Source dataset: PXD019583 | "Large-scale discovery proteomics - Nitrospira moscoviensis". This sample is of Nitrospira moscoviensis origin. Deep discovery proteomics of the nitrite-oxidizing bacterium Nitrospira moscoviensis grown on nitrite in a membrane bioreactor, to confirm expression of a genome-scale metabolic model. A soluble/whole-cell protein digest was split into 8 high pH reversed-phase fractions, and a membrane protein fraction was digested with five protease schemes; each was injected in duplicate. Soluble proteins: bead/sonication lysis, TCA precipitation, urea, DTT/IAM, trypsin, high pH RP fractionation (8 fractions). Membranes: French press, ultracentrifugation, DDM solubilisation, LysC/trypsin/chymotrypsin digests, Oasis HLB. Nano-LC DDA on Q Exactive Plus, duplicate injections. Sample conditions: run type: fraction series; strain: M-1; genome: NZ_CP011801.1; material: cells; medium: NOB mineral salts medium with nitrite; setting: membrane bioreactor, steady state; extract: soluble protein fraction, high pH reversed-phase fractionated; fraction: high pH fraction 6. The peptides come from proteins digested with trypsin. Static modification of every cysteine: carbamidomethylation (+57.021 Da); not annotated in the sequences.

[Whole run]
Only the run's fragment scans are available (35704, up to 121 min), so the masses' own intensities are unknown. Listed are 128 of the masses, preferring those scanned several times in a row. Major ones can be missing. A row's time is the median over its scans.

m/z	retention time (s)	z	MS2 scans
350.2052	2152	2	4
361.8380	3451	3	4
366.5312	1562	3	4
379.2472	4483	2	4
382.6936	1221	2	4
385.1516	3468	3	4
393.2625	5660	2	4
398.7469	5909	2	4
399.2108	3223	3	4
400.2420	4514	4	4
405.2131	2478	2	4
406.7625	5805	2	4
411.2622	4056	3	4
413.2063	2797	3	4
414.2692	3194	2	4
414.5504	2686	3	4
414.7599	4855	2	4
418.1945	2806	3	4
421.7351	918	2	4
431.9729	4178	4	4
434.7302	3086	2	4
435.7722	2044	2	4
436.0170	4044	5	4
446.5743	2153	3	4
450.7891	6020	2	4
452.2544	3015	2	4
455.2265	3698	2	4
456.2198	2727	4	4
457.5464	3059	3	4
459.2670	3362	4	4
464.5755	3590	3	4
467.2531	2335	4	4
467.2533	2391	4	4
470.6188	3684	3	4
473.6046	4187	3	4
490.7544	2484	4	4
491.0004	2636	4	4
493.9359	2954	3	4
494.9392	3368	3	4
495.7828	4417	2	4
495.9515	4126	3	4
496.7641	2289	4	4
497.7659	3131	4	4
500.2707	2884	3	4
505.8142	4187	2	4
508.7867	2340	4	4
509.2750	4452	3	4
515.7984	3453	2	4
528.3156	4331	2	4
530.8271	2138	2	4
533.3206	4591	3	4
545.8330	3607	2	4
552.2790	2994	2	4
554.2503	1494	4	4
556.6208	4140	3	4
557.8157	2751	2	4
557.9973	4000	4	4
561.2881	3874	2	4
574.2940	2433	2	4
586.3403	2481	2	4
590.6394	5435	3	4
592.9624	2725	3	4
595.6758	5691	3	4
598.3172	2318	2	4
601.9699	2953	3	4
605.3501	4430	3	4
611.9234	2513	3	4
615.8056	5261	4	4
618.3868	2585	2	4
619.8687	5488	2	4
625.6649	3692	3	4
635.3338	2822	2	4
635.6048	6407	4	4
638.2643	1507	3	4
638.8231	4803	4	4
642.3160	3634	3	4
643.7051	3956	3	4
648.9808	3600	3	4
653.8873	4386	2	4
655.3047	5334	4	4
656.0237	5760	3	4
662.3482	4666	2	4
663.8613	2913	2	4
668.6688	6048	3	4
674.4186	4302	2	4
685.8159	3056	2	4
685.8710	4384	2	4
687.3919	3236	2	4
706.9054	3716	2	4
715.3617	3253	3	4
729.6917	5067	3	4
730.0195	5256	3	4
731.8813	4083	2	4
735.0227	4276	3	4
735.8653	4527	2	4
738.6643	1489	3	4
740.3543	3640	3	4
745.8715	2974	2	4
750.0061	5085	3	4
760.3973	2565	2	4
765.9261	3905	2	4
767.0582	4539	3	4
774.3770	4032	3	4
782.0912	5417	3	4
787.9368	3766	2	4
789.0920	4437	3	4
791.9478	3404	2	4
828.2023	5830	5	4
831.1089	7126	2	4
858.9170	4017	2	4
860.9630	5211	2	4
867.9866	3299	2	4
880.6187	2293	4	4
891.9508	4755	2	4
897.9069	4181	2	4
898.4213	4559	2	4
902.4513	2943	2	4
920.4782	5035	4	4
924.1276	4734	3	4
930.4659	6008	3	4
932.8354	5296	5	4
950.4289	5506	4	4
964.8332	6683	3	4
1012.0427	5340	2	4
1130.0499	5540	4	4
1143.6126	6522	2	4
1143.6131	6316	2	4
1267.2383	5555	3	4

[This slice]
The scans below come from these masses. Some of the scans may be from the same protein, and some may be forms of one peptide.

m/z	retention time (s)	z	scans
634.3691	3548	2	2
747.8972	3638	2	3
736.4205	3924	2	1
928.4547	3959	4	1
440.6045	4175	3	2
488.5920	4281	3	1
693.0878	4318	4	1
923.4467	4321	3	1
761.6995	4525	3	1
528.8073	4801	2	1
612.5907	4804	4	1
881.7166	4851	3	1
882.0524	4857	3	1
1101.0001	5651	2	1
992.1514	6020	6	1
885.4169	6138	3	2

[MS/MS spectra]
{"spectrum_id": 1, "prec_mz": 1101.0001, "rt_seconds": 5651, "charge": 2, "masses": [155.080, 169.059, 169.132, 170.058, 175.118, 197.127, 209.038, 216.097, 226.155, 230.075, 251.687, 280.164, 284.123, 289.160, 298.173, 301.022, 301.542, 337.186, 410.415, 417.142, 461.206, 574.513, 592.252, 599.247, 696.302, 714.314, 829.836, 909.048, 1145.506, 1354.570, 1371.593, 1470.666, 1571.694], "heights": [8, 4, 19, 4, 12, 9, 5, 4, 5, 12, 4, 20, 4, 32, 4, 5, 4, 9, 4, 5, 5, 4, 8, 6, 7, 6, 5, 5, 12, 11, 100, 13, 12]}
Sequence: DNFGPVTVPEGSYFVMGDNR
Confidence: 90%
Assigned peaks: 155.080 [int. GP], 169.132 [int. PV-CO], 175.118 [y1+], 197.127 [int. PV], 230.075 [b2+], 280.164 [int. PVT-H2O], 284.123 [int. PEG], 289.160 [y2+], 298.173 [int. PVT], 417.142 [b4-NH3+], 461.206 [y4+], 592.252 [y5+], 714.314 [b7-NH3+], 1145.506 [y10+], 1354.570 [y12-NH3+], 1371.593 [y12+], 1470.666 [y13+], 1571.694 [y14+]

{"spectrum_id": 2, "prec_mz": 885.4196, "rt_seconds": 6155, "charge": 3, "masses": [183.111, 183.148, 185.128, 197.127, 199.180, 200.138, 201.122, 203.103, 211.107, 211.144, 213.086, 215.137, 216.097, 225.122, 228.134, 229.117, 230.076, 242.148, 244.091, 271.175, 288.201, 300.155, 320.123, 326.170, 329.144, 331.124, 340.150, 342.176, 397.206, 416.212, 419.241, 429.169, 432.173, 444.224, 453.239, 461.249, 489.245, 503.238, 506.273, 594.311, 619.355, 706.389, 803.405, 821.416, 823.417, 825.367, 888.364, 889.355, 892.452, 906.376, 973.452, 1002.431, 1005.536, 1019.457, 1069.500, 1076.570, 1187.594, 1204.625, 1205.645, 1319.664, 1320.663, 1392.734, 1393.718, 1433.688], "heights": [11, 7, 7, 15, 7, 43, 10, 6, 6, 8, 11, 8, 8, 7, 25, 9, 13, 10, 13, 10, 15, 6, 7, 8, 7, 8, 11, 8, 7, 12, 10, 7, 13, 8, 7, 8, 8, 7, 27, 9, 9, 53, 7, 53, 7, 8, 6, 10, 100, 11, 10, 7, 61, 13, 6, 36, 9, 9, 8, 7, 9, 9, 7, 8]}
Sequence: NLGGFGDGGMITTNDQALADSLSMLR
Confidence: 99%
Assigned peaks: 183.111 [int. SL-H2O], 185.128 [int. AL], 197.127 [int. IT-H2O], 200.138 [a2+], 201.122 [int. SL], 203.103 [int. TT], 211.107 [b2-NH3+], 215.137 [int. IT], 216.097 [int. TN], 228.134 [b2+], 230.076 [int. ND], 244.091 [int. DQ], 271.175 [y2-NH3+], 288.201 [y2+], 300.155 [int. LAD], 320.123 [int. FGD], 331.124 [int. TND], 342.176 [b4+], 419.241 [y3+], 429.169 [int. NDQA], 432.173 [int. TTND], 461.249 [a5+], 489.245 [b5+], 506.273 [y4+], 594.311 [y11-NH3++], 619.355 [y5+], 706.389 [y6+], 803.405 [y7-H2O+], 821.416 [y7+], 888.364 [b10-H2O+], 889.355 [b10-NH3+], 892.452 [y8+], 906.376 [b10+], 1002.431 [b11-NH3+], 1005.536 [y9+], 1019.457 [b11+], 1076.570 [y10+], 1187.594 [y11-NH3+], 1204.625 [y11+], 1319.664 [y12+], 1320.663 [y12+ M+1], 1433.688 [y13+]

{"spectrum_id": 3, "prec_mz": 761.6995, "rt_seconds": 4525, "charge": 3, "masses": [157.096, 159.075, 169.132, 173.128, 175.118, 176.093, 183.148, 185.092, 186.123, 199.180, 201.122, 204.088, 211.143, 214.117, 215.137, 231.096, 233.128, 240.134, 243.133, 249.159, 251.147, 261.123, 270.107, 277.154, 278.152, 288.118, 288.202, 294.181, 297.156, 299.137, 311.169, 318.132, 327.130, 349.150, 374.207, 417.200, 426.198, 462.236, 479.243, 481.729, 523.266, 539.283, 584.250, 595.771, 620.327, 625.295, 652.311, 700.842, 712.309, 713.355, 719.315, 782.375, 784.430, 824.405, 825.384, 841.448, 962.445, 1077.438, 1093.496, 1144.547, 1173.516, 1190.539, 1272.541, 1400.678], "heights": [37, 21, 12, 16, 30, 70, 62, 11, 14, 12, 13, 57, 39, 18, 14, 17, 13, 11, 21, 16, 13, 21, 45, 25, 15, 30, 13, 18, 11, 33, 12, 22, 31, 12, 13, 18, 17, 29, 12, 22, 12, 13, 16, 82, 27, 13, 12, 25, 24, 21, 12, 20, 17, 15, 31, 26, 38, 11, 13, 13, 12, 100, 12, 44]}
Sequence: GVGTEIYYPLPMHLQNCYK
Confidence: 99%
Assigned peaks: 157.096 [b2+], 186.123 [a3+], 214.117 [b3+], 270.107 [int. GTE-H2O], 288.118 [int. GTE], 297.156 [b4-H2O+], 374.207 [int. YPL], 426.198 [b5-H2O+], 479.243 [int. LPMH], 481.729 [y7++], 539.283 [b6-H2O+], 584.250 [y4+], 595.771 [y9++], 652.311 [y10++], 700.842 [y11++], 712.309 [y5+], 782.375 [y12++], 825.384 [y6+], 962.445 [y7+], 1093.496 [y8+], 1173.516 [y9-NH3+], 1190.539 [y9+], 1400.678 [y11+]

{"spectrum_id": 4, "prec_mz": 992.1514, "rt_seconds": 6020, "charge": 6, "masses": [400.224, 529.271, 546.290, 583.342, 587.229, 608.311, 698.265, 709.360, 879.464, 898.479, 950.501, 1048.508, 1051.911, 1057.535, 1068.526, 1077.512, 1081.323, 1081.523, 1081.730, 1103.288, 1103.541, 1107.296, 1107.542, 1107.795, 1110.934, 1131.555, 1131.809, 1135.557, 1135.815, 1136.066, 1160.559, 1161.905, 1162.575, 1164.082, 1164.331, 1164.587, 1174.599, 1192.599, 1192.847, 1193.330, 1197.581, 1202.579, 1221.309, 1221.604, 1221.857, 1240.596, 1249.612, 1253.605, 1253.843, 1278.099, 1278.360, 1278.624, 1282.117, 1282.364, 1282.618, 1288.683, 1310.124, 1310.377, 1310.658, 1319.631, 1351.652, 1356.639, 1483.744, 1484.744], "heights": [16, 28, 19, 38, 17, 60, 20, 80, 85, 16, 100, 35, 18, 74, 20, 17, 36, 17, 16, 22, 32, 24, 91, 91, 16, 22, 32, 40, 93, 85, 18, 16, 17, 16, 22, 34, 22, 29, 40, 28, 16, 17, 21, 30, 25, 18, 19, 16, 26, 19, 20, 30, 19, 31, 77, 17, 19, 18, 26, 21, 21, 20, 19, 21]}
Sequence: no reliable match

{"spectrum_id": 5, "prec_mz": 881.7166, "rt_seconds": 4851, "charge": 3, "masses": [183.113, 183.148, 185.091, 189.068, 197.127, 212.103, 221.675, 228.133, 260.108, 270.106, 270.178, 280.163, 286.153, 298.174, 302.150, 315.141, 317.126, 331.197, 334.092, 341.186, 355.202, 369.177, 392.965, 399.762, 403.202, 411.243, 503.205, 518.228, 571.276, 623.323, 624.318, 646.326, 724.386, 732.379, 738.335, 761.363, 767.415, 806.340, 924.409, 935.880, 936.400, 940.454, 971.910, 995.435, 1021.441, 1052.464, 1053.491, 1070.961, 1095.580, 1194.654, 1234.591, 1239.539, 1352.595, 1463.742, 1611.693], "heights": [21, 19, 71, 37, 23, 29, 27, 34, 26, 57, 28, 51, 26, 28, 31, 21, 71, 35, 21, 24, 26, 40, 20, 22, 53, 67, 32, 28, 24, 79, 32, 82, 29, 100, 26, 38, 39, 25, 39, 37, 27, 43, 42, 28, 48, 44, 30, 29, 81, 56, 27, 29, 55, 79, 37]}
Sequence: GMQWVVAMQ[Deamidated]GSDGGWGAYDKDNNR
Confidence: 60%
Other possibilities: GMQWVVAMQGSDGGWGAYDKDNNR isolated at M+1 (prob. 25%); something unlisted (prob. 15%)
The 1 Da shift has two readings: isotope or deamidation.
Assigned peaks (first sequence): 189.068 [b2+], 270.178 [int. VVA], 302.150 [int. VAM], 317.126 [b3+], 403.202 [y3+], 503.205 [b4+], 518.228 [y4+], 646.326 [y5+], 761.363 [y6+], 806.340 [y15++], 924.409 [y7+], 936.400 [y17++], 971.910 [y18++], 995.435 [y8+], 1021.441 [y19++], 1052.464 [y9+], 1070.961 [y20++], 1352.595 [y12+], 1611.693 [y15+]

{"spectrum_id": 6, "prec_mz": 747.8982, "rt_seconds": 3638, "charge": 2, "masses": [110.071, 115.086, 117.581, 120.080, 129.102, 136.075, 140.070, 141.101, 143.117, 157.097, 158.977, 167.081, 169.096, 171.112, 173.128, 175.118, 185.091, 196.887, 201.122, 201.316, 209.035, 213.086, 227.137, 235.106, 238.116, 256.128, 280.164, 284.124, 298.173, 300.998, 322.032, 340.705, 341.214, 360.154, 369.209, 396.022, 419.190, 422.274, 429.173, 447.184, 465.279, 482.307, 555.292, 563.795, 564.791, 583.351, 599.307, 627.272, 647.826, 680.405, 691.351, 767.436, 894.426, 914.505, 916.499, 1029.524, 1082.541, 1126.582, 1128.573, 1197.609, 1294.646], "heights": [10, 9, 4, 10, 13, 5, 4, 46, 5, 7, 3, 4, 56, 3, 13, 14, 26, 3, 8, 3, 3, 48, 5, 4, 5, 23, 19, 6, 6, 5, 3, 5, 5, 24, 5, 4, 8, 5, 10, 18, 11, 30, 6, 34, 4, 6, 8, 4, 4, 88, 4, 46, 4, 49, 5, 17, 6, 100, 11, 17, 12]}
Sequence: LSPAPDFSPTPPLR
Confidence: 99%
Assigned peaks: 120.080 [immonium F], 141.101 [int. PA-CO], 157.097 [int. SP-CO], 167.081 [int. SP-H2O], 169.096 [int. PA], 173.128 [a2+], 175.118 [y1+], 185.091 [int. SP], 201.122 [b2+], 213.086 [int. PD], 235.106 [int. FS], 238.116 [int. SPA-H2O], 256.128 [int. SPA], 280.164 [b3-H2O+], 284.124 [int. APD], 298.173 [b3+], 341.214 [a4+], 360.154 [int. PDF], 369.209 [b4+], 447.184 [int. PDFS], 465.279 [y4-NH3+], 482.307 [y4+], 563.795 [y10++], 583.351 [y5+], 599.307 [y11++], 680.405 [y6+], 691.351 [y13++], 767.436 [y7+], 894.426 [b9-H2O+], 914.505 [y8+], 1029.524 [y9+], 1126.582 [y10+], 1197.609 [y11+]

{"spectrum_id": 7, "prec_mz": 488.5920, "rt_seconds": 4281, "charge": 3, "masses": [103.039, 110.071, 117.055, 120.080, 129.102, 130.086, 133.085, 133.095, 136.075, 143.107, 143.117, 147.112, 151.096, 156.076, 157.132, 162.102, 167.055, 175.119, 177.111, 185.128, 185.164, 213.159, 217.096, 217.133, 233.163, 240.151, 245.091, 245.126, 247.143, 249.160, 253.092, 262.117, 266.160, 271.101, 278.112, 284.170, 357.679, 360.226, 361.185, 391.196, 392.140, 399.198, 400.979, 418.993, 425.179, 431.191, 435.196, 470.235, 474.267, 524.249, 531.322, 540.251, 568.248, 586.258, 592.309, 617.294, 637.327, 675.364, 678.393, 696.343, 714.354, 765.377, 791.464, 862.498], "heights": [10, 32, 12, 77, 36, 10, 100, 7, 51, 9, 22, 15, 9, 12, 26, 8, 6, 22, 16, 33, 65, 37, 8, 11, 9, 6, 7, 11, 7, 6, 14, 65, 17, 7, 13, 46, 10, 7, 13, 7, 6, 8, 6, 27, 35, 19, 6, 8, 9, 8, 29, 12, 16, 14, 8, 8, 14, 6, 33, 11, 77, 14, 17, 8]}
Sequence: IVFNYIPFADHK
Confidence: 99%
Assigned peaks: 110.071 [immonium H], 120.080 [immonium F], 129.102 [y1-H2O+], 130.086 [y1-NH3+], 136.075 [immonium Y], 147.112 [y1+], 185.164 [a2+], 213.159 [b2+], 266.160 [y2-H2O+], 284.170 [y2+], 357.679 [y6++], 360.226 [b3+], 361.185 [int. VFN], 391.196 [int. NYI], 399.198 [y3+], 425.179 [int. FNY], 431.191 [int. PFAD], 470.235 [y4+], 474.267 [b4+], 524.249 [int. VFNY], 568.248 [int. PFADH], 617.294 [y5+], 637.327 [b5+], 696.343 [y6-H2O+], 714.354 [y6+]

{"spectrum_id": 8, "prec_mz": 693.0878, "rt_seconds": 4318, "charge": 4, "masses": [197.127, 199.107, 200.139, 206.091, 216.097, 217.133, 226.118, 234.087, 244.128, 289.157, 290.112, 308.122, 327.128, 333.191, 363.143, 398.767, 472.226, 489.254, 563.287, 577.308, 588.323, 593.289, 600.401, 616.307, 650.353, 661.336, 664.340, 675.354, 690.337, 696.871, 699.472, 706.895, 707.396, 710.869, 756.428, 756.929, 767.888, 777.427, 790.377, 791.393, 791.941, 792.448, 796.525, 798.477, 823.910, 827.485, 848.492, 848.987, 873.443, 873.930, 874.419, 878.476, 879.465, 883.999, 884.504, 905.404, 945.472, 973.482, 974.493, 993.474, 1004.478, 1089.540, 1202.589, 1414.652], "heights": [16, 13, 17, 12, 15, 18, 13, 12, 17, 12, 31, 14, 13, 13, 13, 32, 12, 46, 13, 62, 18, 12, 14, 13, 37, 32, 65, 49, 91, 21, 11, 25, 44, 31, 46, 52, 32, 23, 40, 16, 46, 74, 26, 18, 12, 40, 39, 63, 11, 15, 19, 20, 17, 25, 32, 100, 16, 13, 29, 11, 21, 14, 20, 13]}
Sequence: FGKPFERPFGTGVNETVDDSVWQR isolated at M+1
Confidence: 98%
Assigned peaks: 216.097 [int. GTG], 289.157 [b5++], 333.191 [b3+], 472.226 [y3-NH3+], 489.254 [y3+], 577.308 [b5+], 588.323 [y4+], 661.336 [b12++], 675.354 [y5+], 710.869 [b13++], 767.888 [b14++], 790.377 [y6+], 873.930 [b16-H2O++], 874.419 [y23+++], 905.404 [y7+], 1004.478 [y8+], 1089.540 [b9-NH3+]

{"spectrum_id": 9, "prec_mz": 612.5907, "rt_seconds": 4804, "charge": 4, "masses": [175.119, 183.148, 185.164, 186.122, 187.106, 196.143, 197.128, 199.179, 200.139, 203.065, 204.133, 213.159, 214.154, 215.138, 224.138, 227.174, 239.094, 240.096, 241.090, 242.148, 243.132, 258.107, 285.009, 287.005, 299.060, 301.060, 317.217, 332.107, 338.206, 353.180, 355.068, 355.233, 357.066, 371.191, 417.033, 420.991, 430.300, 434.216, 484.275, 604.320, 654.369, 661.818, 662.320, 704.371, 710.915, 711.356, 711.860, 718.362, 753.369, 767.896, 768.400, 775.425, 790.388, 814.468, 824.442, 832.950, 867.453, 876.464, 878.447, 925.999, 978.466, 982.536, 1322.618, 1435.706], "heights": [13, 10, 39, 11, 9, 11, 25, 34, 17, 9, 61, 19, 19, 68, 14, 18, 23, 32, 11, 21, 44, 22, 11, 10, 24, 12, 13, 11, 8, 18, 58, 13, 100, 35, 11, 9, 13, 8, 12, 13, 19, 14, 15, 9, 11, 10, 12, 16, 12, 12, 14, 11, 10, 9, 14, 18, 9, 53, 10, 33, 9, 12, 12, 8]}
Sequence: IEQLIVSDEISHLRPTADLIGK
Confidence: 99%
Assigned peaks: 186.122 [y2-H2O+], 187.106 [y2-NH3+], 204.133 [y2+], 215.138 [a2+], 243.132 [b2+], 317.217 [y3+], 332.107 [int. SDE], 353.180 [b3-H2O+], 355.233 [int. QLI], 371.191 [b3+], 430.300 [y4+], 484.275 [b4+], 654.369 [y12++], 710.915 [y13++], 814.468 [y8+], 824.442 [y15-NH3++], 832.950 [y15++], 867.453 [y16-H2O++], 876.464 [y16++], 925.999 [y17++], 982.536 [y18++]

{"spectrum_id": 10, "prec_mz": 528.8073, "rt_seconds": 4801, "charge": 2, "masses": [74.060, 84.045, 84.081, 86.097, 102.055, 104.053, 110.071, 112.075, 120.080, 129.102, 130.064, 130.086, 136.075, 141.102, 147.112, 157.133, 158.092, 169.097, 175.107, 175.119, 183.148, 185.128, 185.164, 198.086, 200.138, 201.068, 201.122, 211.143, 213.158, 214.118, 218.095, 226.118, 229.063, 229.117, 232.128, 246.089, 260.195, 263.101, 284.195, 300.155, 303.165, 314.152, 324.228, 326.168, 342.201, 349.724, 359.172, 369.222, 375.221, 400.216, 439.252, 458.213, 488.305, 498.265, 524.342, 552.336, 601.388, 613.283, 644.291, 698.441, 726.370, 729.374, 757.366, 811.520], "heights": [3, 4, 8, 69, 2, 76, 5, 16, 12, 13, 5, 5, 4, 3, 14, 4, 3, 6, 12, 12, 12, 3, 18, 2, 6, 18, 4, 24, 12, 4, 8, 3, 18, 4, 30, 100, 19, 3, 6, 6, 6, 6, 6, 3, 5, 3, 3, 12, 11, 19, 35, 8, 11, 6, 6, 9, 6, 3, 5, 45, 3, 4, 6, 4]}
Sequence: MNIPLLDLK
Confidence: 99%
Assigned peaks: 84.081 [immonium K-NH3], 86.097 [immonium L/I], 104.053 [immonium M], 129.102 [y1-H2O+], 130.086 [y1-NH3+], 147.112 [y1+], 183.148 [int. IP-CO], 201.122 [int. LD-CO], 211.143 [int. IP], 218.095 [a2+], 229.063 [b2-NH3+], 229.117 [int. LD], 246.089 [b2+], 260.195 [y2+], 324.228 [int. IPL], 342.201 [int. LLD], 349.724 [y6++], 359.172 [b3+], 375.221 [y3+], 439.252 [int. PLLD], 488.305 [y4+], 552.336 [int. PLLDL], 601.388 [y5+], 698.441 [y6+], 811.520 [y7+]

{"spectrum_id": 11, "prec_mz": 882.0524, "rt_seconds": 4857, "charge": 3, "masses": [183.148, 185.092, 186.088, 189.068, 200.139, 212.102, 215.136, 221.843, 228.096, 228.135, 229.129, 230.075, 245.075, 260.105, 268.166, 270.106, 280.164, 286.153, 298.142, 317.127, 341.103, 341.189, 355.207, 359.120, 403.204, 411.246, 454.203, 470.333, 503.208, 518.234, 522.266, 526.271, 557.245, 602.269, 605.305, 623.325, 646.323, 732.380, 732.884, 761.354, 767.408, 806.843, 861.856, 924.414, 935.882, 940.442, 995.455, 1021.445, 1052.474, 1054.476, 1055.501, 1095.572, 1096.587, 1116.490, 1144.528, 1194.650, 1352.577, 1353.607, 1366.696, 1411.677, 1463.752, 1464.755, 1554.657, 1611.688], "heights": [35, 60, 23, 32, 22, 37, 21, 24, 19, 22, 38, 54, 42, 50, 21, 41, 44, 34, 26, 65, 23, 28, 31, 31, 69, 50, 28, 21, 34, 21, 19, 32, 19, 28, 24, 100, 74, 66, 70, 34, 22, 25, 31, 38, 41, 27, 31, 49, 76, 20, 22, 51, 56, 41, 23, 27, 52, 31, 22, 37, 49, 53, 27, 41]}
Sequence: GMQWVVAMQGSDGGWGAYDKDNNR isolated at M+2
Confidence: 98%
Assigned peaks: 189.068 [b2+], 230.075 [int. DGG], 317.127 [b3+], 403.204 [y3+], 454.203 [y7-NH3++], 503.208 [b4+], 518.234 [y4+], 602.269 [b5+], 646.323 [y5+], 761.354 [y6+], 861.856 [y16-NH3++], 924.414 [y7+], 935.882 [y17++], 995.455 [y8+], 1052.474 [y9+], 1352.577 [y12+], 1554.657 [y14+], 1611.688 [y15+]

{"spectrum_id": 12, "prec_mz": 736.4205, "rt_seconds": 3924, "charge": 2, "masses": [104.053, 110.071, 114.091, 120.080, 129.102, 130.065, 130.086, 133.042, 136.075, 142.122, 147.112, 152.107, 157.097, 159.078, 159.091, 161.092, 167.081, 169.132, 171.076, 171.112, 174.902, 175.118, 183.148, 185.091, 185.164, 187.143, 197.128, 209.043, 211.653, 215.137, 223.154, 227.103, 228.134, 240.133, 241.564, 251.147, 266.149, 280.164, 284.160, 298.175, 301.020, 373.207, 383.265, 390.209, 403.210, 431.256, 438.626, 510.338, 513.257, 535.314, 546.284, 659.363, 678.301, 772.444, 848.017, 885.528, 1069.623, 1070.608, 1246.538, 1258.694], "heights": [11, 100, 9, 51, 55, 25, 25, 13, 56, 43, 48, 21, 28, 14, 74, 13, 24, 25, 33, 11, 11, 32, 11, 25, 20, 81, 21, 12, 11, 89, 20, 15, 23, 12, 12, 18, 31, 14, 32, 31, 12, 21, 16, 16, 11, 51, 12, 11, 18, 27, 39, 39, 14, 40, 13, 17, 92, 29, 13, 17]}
Sequence: LTSTPSLLLDGNIK
Confidence: 99%
Assigned peaks: 129.102 [y1-H2O+], 130.086 [y1-NH3+], 147.112 [y1+], 187.143 [a2+], 197.128 [b2-H2O+], 215.137 [b2+], 280.164 [int. PSL-H2O], 284.160 [b3-H2O+], 298.175 [int. PSL], 403.210 [b4+], 431.256 [y4+], 535.314 [y10++], 546.284 [y5+], 659.363 [y6+], 772.444 [y7+], 885.528 [y8+], 1069.623 [y10+]

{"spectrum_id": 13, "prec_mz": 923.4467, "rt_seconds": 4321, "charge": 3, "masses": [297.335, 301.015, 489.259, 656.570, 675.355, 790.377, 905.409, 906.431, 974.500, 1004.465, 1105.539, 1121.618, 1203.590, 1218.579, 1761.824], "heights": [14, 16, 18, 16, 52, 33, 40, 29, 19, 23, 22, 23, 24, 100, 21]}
Sequence: FGKPFERPFGTGVNETVDDSVWQR
Confidence: 90%
Assigned peaks: 489.259 [y3+], 675.355 [y5+], 790.377 [y6+], 905.409 [y7+], 1004.465 [y8+], 1105.539 [y9+], 1218.579 [y21++]

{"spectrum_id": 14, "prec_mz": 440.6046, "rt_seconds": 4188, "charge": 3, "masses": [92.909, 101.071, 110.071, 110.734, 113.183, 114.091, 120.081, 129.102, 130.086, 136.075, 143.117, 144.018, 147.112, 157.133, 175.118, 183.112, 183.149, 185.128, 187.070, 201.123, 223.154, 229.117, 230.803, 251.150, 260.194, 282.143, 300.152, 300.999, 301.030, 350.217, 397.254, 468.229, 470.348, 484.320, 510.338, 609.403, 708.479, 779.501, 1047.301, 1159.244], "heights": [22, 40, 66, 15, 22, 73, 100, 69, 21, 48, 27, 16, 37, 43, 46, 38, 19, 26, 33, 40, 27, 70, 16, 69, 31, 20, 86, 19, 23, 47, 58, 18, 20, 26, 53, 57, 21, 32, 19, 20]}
Sequence: LDALQAVVLHIK
Confidence: 99%
Assigned peaks: 101.071 [immonium Q], 110.071 [immonium H], 129.102 [y1-H2O+], 130.086 [y1-NH3+], 147.112 [y1+], 201.123 [a2+], 229.117 [b2+], 260.194 [y2+], 282.143 [b3-H2O+], 300.152 [b3+], 350.217 [int. VLH], 397.254 [y3+], 510.338 [y4+], 609.403 [y5+], 708.479 [y6+], 779.501 [y7+]

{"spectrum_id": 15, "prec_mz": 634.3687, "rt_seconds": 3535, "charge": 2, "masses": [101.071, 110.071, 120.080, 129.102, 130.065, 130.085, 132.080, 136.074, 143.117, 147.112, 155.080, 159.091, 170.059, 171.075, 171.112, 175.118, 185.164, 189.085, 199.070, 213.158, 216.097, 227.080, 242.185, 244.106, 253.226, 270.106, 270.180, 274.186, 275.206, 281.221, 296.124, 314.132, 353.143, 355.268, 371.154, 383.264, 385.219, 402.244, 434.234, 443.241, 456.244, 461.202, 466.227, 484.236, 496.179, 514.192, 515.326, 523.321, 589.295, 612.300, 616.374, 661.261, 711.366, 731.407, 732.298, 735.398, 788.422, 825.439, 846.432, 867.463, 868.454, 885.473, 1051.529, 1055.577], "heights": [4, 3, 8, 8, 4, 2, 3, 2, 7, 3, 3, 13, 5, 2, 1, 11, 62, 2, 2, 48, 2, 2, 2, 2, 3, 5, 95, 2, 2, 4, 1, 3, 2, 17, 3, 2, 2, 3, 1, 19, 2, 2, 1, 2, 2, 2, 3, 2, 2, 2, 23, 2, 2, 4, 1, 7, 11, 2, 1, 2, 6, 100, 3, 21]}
Sequence: IVGLPGDTIQVR
Confidence: 99%
Assigned peaks: 101.071 [immonium Q], 143.117 [int. GL-CO], 155.080 [int. PG], 171.112 [int. GL], 175.118 [y1+], 185.164 [a2+], 213.158 [b2+], 242.185 [a3+], 270.106 [int. PGD], 270.180 [b3+], 274.186 [y2+], 355.268 [a4+], 371.154 [int. PGDT], 383.264 [b4+], 385.219 [y3-NH3+], 402.244 [y3+], 434.234 [y8-H2O++], 443.241 [y8++], 484.236 [int. PGDTI], 515.326 [y4+], 612.300 [int. PGDTIQ], 616.374 [y5+], 731.407 [y6+], 735.398 [b8-H2O+], 788.422 [y7+], 867.463 [y8-H2O+], 868.454 [y8-NH3+], 885.473 [y8+], 1055.577 [y10+]

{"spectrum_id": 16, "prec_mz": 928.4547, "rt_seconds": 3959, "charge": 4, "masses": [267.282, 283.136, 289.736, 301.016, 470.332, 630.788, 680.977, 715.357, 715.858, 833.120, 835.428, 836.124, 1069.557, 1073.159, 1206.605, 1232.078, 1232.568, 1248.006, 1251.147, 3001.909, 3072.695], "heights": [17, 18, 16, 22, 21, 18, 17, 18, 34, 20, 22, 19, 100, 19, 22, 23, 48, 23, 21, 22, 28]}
Sequence: ELGAHVEVIGNKPDGMNINAGCGAVHPEQLQEAVR isolated at M+1
Confidence: 35%
Other possibilities: ELGAHVEVIGNKPDGMN[Deamidated]INAGCGAVHPEQLQEAVR (prob. 10%); ELGAHVEVIGNKPDGMNIN[Deamidated]AGCGAVHPEQLQEAVR (prob. 10%); something unlisted (prob. 45%)
The 1 Da shift has two readings: isotope or deamidation.
Assigned peaks (first sequence): 835.428 [b8+], 1069.557 [y9+], 1206.605 [y10+], 1232.078 [y23++]

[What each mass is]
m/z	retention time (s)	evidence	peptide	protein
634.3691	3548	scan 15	IVGLPGDTIQVR	lepB
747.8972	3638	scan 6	LSPAPDFSPTPPLR	shc
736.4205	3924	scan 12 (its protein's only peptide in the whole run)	LTSTPSLLLDGNIK	Putative Disulfide oxidoreductase dsbA (A0A0K2G7R3) (rests on one peptide)
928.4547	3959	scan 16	ELGAHVEVIGNKPDGMNINAGCGAVHPEQLQEAVR isolated at M+1 (only a guess)	glmM, if the peptide is right
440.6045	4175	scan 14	LDALQAVVLHIK	degT
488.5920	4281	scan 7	IVFNYIPFADHK	shc
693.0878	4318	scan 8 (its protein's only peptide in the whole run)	FGKPFERPFGTGVNETVDDSVWQR isolated at M+1	T6SS Phospholipase effector Tle1-like catalytic domain-containing protein (A0A0K2GA44) (rests on one peptide)
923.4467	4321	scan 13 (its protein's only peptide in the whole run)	FGKPFERPFGTGVNETVDDSVWQR	T6SS Phospholipase effector Tle1-like catalytic domain-containing protein (A0A0K2GA44) (rests on one peptide)
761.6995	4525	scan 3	GVGTEIYYPLPMHLQNCYK	degT
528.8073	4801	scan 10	MNIPLLDLK	degT
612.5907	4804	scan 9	IEQLIVSDEISHLRPTADLIGK	glmM
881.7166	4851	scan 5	GMQWVVAMQ[Deamidated]GSDGGWGAYDKDNNR (uncertain)	shc
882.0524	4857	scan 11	GMQWVVAMQGSDGGWGAYDKDNNR isolated at M+2	shc
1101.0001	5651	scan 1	DNFGPVTVPEGSYFVMGDNR	lepB
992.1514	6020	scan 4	unknown	-
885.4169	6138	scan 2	NLGGFGDGGMITTNDQALADSLSMLR	degT

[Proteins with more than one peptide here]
- Scans 1 and 15: 2 peptides of Signal peptidase I (lepB, A0A0K2GFH6). These scans cover residues 142-153 and 186-205 of its 253 residues.
- Scans 2, 3, 10 and 14: 4 peptides of Pleiotropic regulatory protein (degT, A0A0K2GGR5). These scans cover residues 1-9, 187-212, 231-242 and 307-325 of its 372 residues.
- Scans 5, 6, 7 and 11: 3 peptides of Squalene--hopene cyclase (shc, A0A0K2G895). These scans cover residues 23-36 and 476-511 of its 725 residues.